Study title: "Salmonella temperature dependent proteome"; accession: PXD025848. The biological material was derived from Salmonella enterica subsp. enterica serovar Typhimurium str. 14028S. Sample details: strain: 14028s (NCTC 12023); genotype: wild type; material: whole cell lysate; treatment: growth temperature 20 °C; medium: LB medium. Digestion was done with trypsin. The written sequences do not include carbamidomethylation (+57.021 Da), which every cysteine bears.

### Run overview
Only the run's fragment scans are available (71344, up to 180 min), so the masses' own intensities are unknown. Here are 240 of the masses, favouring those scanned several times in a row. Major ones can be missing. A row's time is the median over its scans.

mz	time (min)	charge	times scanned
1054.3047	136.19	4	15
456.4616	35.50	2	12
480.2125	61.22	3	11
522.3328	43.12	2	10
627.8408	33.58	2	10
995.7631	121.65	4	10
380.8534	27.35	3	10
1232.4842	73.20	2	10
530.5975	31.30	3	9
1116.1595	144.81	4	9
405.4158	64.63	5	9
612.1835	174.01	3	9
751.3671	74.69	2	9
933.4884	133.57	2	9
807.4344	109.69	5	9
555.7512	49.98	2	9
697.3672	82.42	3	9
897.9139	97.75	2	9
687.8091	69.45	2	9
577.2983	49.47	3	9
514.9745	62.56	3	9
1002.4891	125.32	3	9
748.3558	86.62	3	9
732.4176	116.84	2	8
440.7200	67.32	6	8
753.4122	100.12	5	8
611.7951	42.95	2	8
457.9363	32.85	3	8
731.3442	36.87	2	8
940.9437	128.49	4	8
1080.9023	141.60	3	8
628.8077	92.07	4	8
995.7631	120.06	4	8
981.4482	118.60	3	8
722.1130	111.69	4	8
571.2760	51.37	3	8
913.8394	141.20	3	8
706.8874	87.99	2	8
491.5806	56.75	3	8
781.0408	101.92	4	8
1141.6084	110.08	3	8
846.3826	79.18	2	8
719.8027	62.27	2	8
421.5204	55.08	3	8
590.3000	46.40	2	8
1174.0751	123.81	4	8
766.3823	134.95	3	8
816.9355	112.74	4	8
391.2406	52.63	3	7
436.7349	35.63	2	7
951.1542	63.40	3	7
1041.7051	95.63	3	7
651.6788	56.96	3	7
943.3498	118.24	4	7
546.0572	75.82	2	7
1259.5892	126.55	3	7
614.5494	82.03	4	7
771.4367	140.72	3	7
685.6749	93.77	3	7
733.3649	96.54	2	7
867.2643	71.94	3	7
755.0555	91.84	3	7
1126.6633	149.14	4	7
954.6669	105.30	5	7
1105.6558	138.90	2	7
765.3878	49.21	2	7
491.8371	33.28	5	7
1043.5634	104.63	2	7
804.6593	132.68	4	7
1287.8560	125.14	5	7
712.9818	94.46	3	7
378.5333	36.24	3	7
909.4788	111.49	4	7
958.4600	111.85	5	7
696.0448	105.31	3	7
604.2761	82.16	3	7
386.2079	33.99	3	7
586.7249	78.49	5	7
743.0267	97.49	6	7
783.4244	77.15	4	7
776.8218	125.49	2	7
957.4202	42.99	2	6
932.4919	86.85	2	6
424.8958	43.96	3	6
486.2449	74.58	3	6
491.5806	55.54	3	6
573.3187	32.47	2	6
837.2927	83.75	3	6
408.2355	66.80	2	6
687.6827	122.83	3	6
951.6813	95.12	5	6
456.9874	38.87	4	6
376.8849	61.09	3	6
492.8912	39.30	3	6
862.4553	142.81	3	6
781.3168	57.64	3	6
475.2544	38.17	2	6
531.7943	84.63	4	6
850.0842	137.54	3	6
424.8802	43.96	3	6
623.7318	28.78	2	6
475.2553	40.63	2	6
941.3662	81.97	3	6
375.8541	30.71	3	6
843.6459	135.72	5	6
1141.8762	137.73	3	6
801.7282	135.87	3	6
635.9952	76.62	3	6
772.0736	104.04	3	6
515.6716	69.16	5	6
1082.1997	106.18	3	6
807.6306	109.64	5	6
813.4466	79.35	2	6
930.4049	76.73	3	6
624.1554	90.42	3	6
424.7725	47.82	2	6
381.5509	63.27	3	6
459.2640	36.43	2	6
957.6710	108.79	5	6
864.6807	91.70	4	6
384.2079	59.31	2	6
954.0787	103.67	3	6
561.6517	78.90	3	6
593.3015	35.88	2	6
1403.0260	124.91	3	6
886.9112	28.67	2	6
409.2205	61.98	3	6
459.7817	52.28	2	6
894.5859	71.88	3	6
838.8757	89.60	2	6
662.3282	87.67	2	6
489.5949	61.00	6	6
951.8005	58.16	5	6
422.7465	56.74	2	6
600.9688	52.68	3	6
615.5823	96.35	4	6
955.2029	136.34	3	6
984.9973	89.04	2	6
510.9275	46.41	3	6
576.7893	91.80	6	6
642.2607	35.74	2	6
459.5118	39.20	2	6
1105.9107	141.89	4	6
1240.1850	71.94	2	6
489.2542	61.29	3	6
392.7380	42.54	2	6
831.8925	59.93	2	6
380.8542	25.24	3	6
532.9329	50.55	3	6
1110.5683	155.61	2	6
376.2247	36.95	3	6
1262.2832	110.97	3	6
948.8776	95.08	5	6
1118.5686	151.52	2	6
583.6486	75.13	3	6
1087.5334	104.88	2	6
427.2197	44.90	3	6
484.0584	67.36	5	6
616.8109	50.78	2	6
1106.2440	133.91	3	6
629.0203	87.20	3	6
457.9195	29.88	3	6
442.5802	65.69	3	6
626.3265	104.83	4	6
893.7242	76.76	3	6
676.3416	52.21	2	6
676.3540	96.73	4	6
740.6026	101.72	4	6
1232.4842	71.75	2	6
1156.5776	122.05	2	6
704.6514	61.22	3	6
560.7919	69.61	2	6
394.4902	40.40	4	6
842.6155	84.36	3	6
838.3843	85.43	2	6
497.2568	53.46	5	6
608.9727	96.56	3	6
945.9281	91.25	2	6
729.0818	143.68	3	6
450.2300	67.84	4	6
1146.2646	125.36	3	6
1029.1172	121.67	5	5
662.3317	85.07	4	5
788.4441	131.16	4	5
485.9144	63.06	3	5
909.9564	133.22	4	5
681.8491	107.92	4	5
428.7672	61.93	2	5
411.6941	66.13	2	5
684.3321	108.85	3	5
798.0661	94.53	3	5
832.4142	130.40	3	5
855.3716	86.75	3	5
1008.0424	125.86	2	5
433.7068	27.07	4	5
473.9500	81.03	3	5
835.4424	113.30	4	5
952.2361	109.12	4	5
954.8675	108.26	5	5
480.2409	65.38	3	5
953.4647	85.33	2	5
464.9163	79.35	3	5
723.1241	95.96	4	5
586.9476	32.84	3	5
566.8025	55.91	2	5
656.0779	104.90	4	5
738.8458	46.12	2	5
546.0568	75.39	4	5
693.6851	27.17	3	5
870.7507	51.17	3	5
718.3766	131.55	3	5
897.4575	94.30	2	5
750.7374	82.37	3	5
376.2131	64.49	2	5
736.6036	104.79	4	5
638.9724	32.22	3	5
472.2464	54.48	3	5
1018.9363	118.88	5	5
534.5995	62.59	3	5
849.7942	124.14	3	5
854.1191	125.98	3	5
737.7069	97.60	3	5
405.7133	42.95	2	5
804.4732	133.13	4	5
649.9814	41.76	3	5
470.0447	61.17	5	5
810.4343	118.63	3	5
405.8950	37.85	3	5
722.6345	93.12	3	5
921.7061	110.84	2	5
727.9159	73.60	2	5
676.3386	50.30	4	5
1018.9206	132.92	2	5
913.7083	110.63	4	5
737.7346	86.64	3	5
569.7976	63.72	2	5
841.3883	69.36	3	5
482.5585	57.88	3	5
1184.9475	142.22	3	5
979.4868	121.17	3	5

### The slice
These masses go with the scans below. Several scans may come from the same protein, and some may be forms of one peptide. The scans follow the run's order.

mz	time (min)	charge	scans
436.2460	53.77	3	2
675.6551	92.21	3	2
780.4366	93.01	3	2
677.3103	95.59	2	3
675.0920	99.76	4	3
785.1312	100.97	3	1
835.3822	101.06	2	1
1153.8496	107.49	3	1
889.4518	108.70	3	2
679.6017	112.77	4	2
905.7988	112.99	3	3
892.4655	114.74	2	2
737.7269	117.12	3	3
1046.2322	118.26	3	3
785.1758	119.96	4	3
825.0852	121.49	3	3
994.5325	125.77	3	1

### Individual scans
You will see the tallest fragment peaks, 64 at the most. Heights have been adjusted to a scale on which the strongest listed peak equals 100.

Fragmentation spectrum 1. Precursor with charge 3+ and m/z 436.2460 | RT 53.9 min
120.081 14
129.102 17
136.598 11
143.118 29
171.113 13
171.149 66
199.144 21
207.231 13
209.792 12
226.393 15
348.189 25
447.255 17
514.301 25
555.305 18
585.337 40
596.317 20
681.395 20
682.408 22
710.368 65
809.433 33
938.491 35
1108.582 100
Rank 1: VVGLEVNANHVR, 0.90
Fragment assignments: 143.12 -> internal-GL-CO, 171.11 -> internal-GL, 171.15 -> a2, 199.14 -> b2, 596.32 -> y5, 710.37 -> y6, 809.43 -> y7, 938.49 -> y8, 1108.58 -> y10

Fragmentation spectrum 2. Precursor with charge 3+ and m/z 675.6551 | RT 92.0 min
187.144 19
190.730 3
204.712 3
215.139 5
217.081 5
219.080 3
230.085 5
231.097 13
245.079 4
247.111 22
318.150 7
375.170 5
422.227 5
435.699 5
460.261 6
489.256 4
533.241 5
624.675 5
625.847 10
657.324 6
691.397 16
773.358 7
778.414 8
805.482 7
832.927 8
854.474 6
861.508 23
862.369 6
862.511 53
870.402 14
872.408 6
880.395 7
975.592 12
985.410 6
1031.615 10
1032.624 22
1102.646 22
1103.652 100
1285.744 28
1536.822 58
Rank 1: AQRFFQVYDPAYYDNK, 0.90
Fragment assignments: 435.70 -> y7 2+, 773.36 -> y6, 778.41 -> b6, 870.40 -> y7, 985.41 -> y8
Another precursor seems to contribute: VM(+15.99)AGLGIAVVSTSK [z=2] - 247.11 -> b2, 318.15 -> b3, 375.17 -> b4, 422.23 -> y4, 691.40 -> y7, 861.51 -> y9, 1031.62 -> y11, 1102.65 -> y12

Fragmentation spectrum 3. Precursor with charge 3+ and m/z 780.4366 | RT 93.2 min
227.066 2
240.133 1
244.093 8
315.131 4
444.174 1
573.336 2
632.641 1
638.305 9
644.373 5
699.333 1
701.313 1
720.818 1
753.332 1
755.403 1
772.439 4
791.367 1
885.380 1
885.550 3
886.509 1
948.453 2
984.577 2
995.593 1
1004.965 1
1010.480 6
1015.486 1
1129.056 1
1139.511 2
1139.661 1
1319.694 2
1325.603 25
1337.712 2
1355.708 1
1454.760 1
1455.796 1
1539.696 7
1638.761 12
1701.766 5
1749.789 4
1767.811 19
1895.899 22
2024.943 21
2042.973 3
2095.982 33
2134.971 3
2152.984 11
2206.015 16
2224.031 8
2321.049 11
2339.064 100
Rank 1: KPLIISGTNAGSSEVIQAAANVAK, 0.90
Fragment assignments: 573.34 -> y6, 644.37 -> y7, 755.40 -> y8-NH3, 772.44 -> y8, 984.58 -> y10, 995.59 -> b10, 1139.66 -> b12, 1337.71 -> b14-H2O, 1355.71 -> b14, 1454.76 -> b15

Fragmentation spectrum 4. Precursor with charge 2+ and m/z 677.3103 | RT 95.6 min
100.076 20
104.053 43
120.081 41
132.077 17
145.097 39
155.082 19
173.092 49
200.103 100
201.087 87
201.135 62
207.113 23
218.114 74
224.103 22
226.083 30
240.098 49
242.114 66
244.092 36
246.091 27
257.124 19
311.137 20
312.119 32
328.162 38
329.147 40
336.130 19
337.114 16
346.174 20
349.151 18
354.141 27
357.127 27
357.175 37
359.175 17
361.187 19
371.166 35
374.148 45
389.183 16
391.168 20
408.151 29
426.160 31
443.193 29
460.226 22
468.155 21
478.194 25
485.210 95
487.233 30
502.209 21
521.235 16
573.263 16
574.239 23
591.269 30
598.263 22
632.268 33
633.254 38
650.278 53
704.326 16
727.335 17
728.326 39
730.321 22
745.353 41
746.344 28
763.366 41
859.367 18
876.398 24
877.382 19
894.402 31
Rank 1: ATSFNELMNQQA, 0.99
Fragment assignments: 104.05 -> Imm-M, 120.08 -> Imm-F, 145.10 -> a2, 155.08 -> b2-H2O, 173.09 -> b2, 200.10 -> y2-H2O, 201.09 -> y2-NH3, 218.11 -> y2, 226.08 -> internal-NE-H2O, 242.11 -> b3-H2O, 244.09 -> internal-NE, 246.09 -> internal-MN, 257.12 -> internal-QQ, 328.16 -> y3-H2O, 329.15 -> y3-NH3, 346.17 -> y3, 349.15 -> internal-SFN, 357.18 -> internal-NEL, 359.18 -> internal-LMN, 371.17 -> internal-NQQ, 374.15 -> internal-MNQ, 389.18 -> b4-H2O, 443.19 -> y4-NH3, 478.19 -> internal-SFNE, 487.23 -> internal-LMNQ, 502.21 -> internal-MNQQ, 521.24 -> b5, 632.27 -> b6-H2O, 633.25 -> b6-NH3, 650.28 -> b6, 745.35 -> b7-H2O, 763.37 -> b7, 876.40 -> b8-H2O, 877.38 -> b8-NH3, 894.40 -> b8

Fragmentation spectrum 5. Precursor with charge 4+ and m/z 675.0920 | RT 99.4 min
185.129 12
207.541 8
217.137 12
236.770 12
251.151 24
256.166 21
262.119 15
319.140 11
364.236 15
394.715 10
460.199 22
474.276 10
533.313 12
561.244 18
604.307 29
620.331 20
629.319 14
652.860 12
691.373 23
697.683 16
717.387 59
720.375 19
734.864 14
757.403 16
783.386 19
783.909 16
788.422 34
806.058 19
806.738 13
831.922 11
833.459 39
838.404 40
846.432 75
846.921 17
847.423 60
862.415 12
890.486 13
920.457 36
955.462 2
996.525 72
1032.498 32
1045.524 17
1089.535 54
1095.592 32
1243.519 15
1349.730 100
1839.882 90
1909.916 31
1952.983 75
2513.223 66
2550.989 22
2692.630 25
Rank 1: IAPYYHLFGSDELSQRSPVFQSR, 0.90
Fragment assignments: 185.13 -> b2, 561.24 -> internal-PYYH, 652.86 -> y11 2+, 717.39 -> y12 2+, 806.06 -> y20 3+, 838.40 -> y21 3+, 846.92 -> y15 2+, 920.46 -> y16 2+, 1045.52 -> y18 2+, 1839.88 -> y16, 1952.98 -> y17, 2513.22 -> y21

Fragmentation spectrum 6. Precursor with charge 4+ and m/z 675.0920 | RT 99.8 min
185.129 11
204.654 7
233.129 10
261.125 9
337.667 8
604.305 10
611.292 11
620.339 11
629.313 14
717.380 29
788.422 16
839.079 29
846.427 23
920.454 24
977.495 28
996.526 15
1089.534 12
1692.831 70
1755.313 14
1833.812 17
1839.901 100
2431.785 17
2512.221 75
The same precursor as scan 5 and at about the same time. Shared peaks include scan 5's b2, y12 2+, y16 and y16 2+.
Rank 1: IAPYYHLFGSDELSQRSPVFQSR, 0.60
Fragment assignments: 185.13 -> b2, 233.13 -> internal-PY-CO, 261.13 -> internal-PY, 717.38 -> y12 2+, 920.45 -> y16 2+, 1692.83 -> y15, 1839.90 -> y16

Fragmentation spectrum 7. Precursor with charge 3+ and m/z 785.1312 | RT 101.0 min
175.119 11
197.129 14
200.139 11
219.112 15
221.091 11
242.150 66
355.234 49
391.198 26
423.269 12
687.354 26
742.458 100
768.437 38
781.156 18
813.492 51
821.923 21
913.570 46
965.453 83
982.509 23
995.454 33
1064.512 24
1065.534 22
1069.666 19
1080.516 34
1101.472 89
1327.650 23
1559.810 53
Rank 1: no peptide assigned

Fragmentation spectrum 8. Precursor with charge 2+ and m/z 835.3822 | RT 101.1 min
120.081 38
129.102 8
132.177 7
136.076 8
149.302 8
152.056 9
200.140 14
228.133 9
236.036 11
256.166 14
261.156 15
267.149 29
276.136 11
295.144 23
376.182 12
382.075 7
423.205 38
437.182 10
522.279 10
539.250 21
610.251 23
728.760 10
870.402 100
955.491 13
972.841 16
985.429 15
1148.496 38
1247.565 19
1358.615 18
Rank 1: FFQVYDPAYYDNK, 0.99
Fragment assignments: 120.08 -> Imm-F, 129.10 -> y1-H2O, 136.08 -> Imm-Y, 200.14 -> internal-QV-CO, 228.13 -> internal-QV, 261.16 -> y2, 267.15 -> a2, 276.14 -> internal-FQ, 295.14 -> b2, 376.18 -> y3, 423.21 -> b3, 522.28 -> b4, 539.25 -> y4, 610.25 -> internal-PAYYD, 870.40 -> y7, 985.43 -> y8, 1148.50 -> y9, 1247.57 -> y10

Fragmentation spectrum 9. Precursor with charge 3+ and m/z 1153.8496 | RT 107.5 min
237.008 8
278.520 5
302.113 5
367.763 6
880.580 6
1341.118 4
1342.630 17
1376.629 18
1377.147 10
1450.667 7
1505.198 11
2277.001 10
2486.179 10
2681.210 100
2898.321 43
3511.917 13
Rank 1: WDMQFAPSICQQCSIGCNISPGERYGELR, 0.60
Fragment assignments: 302.11 -> b2, 1341.12 -> y23 2+, 1376.63 -> y24 2+, 1505.20 -> y26-H2O 2+, 2681.21 -> y23

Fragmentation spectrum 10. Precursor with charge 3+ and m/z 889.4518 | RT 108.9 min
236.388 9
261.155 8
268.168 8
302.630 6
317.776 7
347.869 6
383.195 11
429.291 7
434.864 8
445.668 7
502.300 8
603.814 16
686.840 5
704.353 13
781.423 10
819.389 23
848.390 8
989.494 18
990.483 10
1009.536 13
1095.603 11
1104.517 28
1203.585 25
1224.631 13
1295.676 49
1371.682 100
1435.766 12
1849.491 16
Rank 1: LGFAIAHALDNTAPAVDGIDSDLQNK, 0.90
Fragment assignments: 261.16 -> y2, 268.17 -> internal-PAV, 383.20 -> internal-PAVD, 502.30 -> b5, 603.81 -> b12-H2O 2+, 704.35 -> y6, 781.42 -> b8, 819.39 -> y7, 989.49 -> y9, 1009.54 -> b10, 1104.52 -> y10, 1203.59 -> y11, 1224.63 -> b12, 1295.68 -> b13, 1371.68 -> y13

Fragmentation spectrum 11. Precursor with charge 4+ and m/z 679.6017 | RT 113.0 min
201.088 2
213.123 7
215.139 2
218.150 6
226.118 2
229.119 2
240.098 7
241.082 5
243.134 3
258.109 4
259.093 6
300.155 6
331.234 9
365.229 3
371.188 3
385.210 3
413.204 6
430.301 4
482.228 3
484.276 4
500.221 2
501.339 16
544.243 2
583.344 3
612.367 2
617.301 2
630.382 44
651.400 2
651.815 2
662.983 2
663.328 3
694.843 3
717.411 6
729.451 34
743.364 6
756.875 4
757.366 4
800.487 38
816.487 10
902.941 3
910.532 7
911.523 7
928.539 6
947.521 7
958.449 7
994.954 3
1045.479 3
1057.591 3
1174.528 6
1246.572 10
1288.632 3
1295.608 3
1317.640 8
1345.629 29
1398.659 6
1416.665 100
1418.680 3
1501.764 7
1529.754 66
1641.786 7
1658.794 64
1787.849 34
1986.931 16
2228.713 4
Rank 1: NKELMDNMRNVALEEQAVEAVLAK, 0.98
Fragment assignments: 201.09 -> internal-EA, 215.14 -> internal-EL-CO, 218.15 -> y2, 226.12 -> b2-NH3, 229.12 -> internal-VE, 240.10 -> internal-EQ-H2O, 241.08 -> internal-EE-H2O, 243.13 -> internal-EL, 258.11 -> internal-EQ, 259.09 -> internal-EE, 300.16 -> internal-AVE, 331.23 -> y3, 365.23 -> y7 2+, 430.30 -> y4, 501.34 -> y5, 612.37 -> y6-H2O, 630.38 -> y6, 662.98 -> b17 3+, 729.45 -> y7, 756.88 -> b13-NH3 2+, 800.49 -> y8, 910.53 -> y9-H2O, 911.52 -> y9-NH3, 928.54 -> y9, 958.45 -> b16 2+, 1057.59 -> y10, 1246.57 -> b10, 1317.64 -> a11, 1345.63 -> b11, 1398.66 -> b12-H2O, 1416.67 -> b12, 1501.76 -> a13, 1529.75 -> b13, 1641.79 -> b14-NH3, 1658.79 -> b14, 1787.85 -> b15, 1986.93 -> b17

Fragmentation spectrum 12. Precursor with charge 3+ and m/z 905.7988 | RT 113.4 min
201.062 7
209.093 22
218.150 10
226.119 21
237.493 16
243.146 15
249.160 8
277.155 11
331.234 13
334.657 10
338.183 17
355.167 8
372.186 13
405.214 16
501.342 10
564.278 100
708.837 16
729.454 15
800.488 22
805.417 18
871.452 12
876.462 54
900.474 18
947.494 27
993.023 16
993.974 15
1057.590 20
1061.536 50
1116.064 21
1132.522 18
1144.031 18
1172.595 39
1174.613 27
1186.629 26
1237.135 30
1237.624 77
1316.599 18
The same neutral mass as scan 11, at another charge and at about the same time. Shared peaks include scan 11's y2, y3, y5, y7, y8 and y10.
Rank 1: NKELMDNMRNVALEEQAVEAVLAK, 0.99
Fragment assignments: 218.15 -> y2, 226.12 -> b2-NH3, 243.15 -> b2, 331.23 -> y3, 355.17 -> b3-NH3, 372.19 -> b3, 501.34 -> y5, 708.84 -> b12 2+, 729.45 -> y7, 800.49 -> y8, 993.02 -> y18 2+, 993.97 -> b17 2+, 1057.59 -> y10, 1116.06 -> y20 2+, 1132.52 -> b9, 1172.60 -> y21 2+, 1186.63 -> y11, 1237.14 -> y22 2+

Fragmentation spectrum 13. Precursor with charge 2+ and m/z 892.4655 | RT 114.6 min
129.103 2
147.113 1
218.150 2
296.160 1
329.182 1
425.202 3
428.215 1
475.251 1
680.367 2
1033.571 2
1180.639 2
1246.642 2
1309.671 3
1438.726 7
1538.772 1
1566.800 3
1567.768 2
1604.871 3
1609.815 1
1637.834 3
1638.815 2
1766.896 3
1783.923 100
Rank 1: (-17.03)-QALELPRELFEEQAK, 0.99
Fragment assignments: 129.10 -> y1-H2O, 147.11 -> y1, 218.15 -> y2, 296.16 -> b3, 329.18 -> y3-NH3, 425.20 -> b4, 475.25 -> y4, 680.37 -> y11 2+, 1033.57 -> b9, 1180.64 -> b10, 1246.64 -> y10, 1309.67 -> b11, 1438.73 -> b12, 1566.80 -> b13, 1609.82 -> a14, 1637.83 -> b14, 1783.92 -> precursor

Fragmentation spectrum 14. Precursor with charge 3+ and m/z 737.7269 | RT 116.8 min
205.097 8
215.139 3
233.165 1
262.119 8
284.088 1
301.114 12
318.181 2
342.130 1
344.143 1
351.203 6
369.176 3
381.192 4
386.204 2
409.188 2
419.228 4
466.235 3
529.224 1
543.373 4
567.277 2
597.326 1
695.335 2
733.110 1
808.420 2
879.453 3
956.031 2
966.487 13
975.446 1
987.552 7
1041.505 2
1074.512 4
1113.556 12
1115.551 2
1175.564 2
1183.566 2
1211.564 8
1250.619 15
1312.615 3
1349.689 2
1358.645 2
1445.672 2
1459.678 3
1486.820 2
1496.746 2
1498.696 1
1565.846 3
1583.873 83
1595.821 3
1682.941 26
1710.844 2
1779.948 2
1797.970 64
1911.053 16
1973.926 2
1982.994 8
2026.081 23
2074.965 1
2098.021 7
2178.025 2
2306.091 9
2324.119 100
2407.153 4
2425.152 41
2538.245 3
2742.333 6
Rank 1: ANDIDVPSALIDSEIDVLRR, 0.90
Fragment assignments: 284.09 -> b3-NH3, 301.11 -> b3, 344.14 -> internal-DID, 529.22 -> b5, 543.37 -> y4, 597.33 -> internal-PSALID, 956.03 -> y17 2+, 987.55 -> y8, 1486.82 -> y13, 1583.87 -> y14, 1682.94 -> y15, 1779.95 -> y16-H2O, 1797.97 -> y16, 1911.05 -> y17, 2026.08 -> y18

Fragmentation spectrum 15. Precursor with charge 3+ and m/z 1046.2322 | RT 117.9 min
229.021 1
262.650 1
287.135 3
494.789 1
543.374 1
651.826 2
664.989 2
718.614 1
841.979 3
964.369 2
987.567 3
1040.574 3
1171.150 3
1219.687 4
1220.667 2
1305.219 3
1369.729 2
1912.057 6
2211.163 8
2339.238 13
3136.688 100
Rank 1: SQAIEGLVKANDIDVPSALIDSEIDVLRR, 0.90
Fragment assignments: 287.14 -> b3, 543.37 -> y4, 841.98 -> y15 2+, 987.57 -> y8, 1040.57 -> precursor-NH3 3+, 1219.69 -> y22 2+, 2211.16 -> y20, 2339.24 -> y21, 3136.69 -> precursor

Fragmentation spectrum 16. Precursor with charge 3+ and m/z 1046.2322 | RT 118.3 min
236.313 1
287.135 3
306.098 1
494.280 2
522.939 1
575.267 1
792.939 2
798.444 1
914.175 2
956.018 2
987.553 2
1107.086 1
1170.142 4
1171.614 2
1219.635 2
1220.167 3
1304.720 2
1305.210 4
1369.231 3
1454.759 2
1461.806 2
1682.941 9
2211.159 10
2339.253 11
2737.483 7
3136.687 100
Same precursor as scan 15 and at about the same time. Shared peaks include that scan's b3, y8, y20 and y21.
Rank 1: SQAIEGLVKANDIDVPSALIDSEIDVLRR, 0.90
Fragment assignments: 287.14 -> b3, 494.28 -> y8 2+, 798.44 -> b8, 956.02 -> y17 2+, 987.55 -> y8, 1170.14 -> y21 2+, 1304.72 -> y24 2+, 1369.23 -> y25 2+, 1454.76 -> b14, 1682.94 -> y15, 2211.16 -> y20, 2339.25 -> y21, 2737.48 -> y25, 3136.69 -> precursor

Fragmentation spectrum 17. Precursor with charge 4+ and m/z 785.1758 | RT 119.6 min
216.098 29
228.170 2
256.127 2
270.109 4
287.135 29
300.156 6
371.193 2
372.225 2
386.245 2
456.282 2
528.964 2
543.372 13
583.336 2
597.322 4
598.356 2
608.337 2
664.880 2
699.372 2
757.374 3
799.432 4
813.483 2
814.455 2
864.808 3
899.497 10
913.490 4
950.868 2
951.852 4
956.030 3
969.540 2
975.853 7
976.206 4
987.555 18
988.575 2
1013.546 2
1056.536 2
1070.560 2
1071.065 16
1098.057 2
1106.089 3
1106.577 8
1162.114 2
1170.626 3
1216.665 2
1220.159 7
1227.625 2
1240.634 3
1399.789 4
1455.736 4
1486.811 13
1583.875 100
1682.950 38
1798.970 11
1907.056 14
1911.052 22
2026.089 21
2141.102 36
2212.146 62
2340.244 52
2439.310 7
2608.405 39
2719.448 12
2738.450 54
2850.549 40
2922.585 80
Relative to scan 15, this peptide measures about 1.00 Da heavier. Recurring here: that scan's b3, y4 and y8. Shifted by that mass, divided by the ion's charge: that scan's y20 to 2212.15, y21 to 2340.24, y22 2+ to 1220.16.
Rank 1: SQAIEGLVKAN(+0.98)DIDVPSALIDSEIDVLRR, 0.98
Fragment assignments: 216.10 -> b2, 228.17 -> internal-VK, 270.11 -> b3-NH3, 287.14 -> b3, 300.16 -> internal-IEG, 371.19 -> internal-AIEG, 386.25 -> y6 2+, 543.37 -> y4, 597.32 -> internal-PSALID, 608.34 -> y10 2+, 664.88 -> y11 2+, 699.37 -> b7, 899.50 -> y16 2+, 913.49 -> y25 3+, 956.03 -> y17 2+, 969.54 -> y8-H2O, 987.56 -> y8, 1013.55 -> y18 2+, 1071.07 -> y19 2+, 1098.06 -> y20-NH3 2+, 1106.58 -> y20 2+, 1162.11 -> y21-NH3 2+, 1170.63 -> y21 2+, 1220.16 -> y22 2+, 1227.63 -> b12, 1240.63 -> b24 2+, 1399.79 -> y12, 1455.74 -> b14, 1486.81 -> y13, 1583.88 -> y14, 1682.95 -> y15, 1911.05 -> y17, 2026.09 -> y18, 2141.10 -> y19, 2212.15 -> y20, 2340.24 -> y21, 2439.31 -> y22, 2738.45 -> y25, 2922.59 -> y27

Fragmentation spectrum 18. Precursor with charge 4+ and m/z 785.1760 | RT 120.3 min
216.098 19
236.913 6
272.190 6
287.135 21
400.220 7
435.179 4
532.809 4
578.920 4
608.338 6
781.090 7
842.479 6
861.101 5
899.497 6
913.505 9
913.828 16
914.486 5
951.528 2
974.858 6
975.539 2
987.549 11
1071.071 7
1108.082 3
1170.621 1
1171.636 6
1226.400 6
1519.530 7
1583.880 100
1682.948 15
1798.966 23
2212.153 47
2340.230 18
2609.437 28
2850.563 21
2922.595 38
Same precursor as scan 17. Shared peaks include that scan's y15, y16 2+, y19 2+, y20, y21, y21 2+, y25 3+ and y27.
Rank 1: SQAIEGLVKAN(+0.98)DIDVPSALIDSEIDVLRR, 0.85
Fragment assignments: 216.10 -> b2, 272.19 -> y4 2+, 287.14 -> b3, 400.22 -> b4, 608.34 -> y10 2+, 899.50 -> y16 2+, 913.51 -> y25 3+, 974.86 -> y27 3+, 987.55 -> y8, 1071.07 -> y19 2+, 1170.62 -> y21 2+, 1583.88 -> y14, 1682.95 -> y15, 2212.15 -> y20, 2340.23 -> y21, 2609.44 -> y24, 2922.60 -> y27

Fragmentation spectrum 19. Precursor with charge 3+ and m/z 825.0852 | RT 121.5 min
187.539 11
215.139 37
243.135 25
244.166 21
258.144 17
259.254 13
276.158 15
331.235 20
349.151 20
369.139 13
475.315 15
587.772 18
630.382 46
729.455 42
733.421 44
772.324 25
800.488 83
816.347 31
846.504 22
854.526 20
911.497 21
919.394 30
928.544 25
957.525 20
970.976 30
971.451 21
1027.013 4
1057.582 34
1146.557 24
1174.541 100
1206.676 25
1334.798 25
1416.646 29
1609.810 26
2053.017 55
Against scan 12, the neutral mass is about 242.14 Da lighter. Recurring here: that scan's y3, y7, y8 and y10. Shifted by that mass, divided by the ion's charge: that scan's b12 2+ to 587.77 (b10 2+ here).
Rank 1: ELMDNMRNVALEEQAVEAVLAK, 0.90
Fragment assignments: 215.14 -> a2, 243.14 -> b2, 331.24 -> y3, 587.77 -> b10 2+, 630.38 -> y6, 729.46 -> y7, 800.49 -> y8, 928.54 -> y9, 1057.58 -> y10, 1174.54 -> b10, 1416.65 -> b12

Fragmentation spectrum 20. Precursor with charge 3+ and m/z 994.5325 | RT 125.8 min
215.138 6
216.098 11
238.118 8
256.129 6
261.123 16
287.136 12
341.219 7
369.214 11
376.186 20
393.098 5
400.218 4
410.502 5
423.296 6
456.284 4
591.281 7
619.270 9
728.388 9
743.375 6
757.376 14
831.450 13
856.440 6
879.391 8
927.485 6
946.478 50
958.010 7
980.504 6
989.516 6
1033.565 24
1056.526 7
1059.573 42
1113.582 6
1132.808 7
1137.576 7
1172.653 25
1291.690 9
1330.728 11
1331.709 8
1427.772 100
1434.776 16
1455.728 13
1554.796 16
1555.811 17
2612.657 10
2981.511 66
Against scan 17, this peptide measures about 156.10 Da lighter. Recurring here: scan 17's b2, b3 and b14. Shifted by that mass: scan 17's y8 to 831.45 (y7 here), y13 to 1330.73 (y12 here), y14 to 1427.77 (y13 here).
Rank 1: SQAIEGLVKAN(+0.98)DIDVPSALIDSEIDVLR, 0.75
Fragment assignments: 216.10 -> b2, 238.12 -> internal-PSA-H2O, 256.13 -> internal-PSA, 287.14 -> b3, 369.21 -> internal-PSAL, 400.22 -> b4, 831.45 -> y7, 946.48 -> y8, 1059.57 -> y9, 1172.65 -> y10, 1291.69 -> y24 2+, 1330.73 -> y12, 1427.77 -> y13, 1455.73 -> b14, 1554.80 -> b15, 1555.81 -> b15 13C

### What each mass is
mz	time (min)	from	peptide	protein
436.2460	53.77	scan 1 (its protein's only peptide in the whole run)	VVGLEVNANHVR	menI (rests on one peptide)
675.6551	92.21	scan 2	AQRFFQVYDPAYYDNK	nuoG
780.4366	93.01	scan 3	KPLIISGTNAGSSEVIQAAANVAK	nuoG
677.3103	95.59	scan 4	ATSFNELMNQQA	tig
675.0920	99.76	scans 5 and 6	IAPYYHLFGSDELSQRSPVFQSR	nuoG
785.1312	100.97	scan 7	not assigned	-
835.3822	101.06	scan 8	FFQVYDPAYYDNK	nuoG
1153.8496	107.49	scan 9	WDMQFAPSICQQCSIGCNISPGERYGELR (uncertain)	nuoG, if the peptide is right
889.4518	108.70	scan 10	LGFAIAHALDNTAPAVDGIDSDLQNK	nuoG
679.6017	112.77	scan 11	NKELMDNMRNVALEEQAVEAVLAK	tig
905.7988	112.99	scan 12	NKELMDNMRNVALEEQAVEAVLAK	tig
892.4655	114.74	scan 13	(-17.03)-QALELPRELFEEQAK	tig
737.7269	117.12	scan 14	ANDIDVPSALIDSEIDVLRR	tig
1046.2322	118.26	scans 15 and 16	SQAIEGLVKANDIDVPSALIDSEIDVLRR	tig
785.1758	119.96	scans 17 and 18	SQAIEGLVKAN(+0.98)DIDVPSALIDSEIDVLRR	tig
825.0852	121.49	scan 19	ELMDNMRNVALEEQAVEAVLAK	tig
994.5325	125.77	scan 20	SQAIEGLVKAN(+0.98)DIDVPSALIDSEIDVLR (uncertain)	tig, if the peptide is right

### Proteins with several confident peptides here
- Scans 2, 3, 5, 8 and 10: 5 peptides of NADH-quinone oxidoreductase subunit G (nuoG, P0A1Y4). These scans cover residues 457-482, 495-518, 627-642 and 812-834 of its 908 residues. Scans 6 and 9 may belong here too.
- Scans 4, 11, 12, 13, 14, 15, 16, 17, 18 and 19: 6 peptides of Trigger factor (tig, P66932). These scans cover residues 288-316, 328-342, 391-414 and 421-432 of its 432 residues. Scan 20 may belong here too.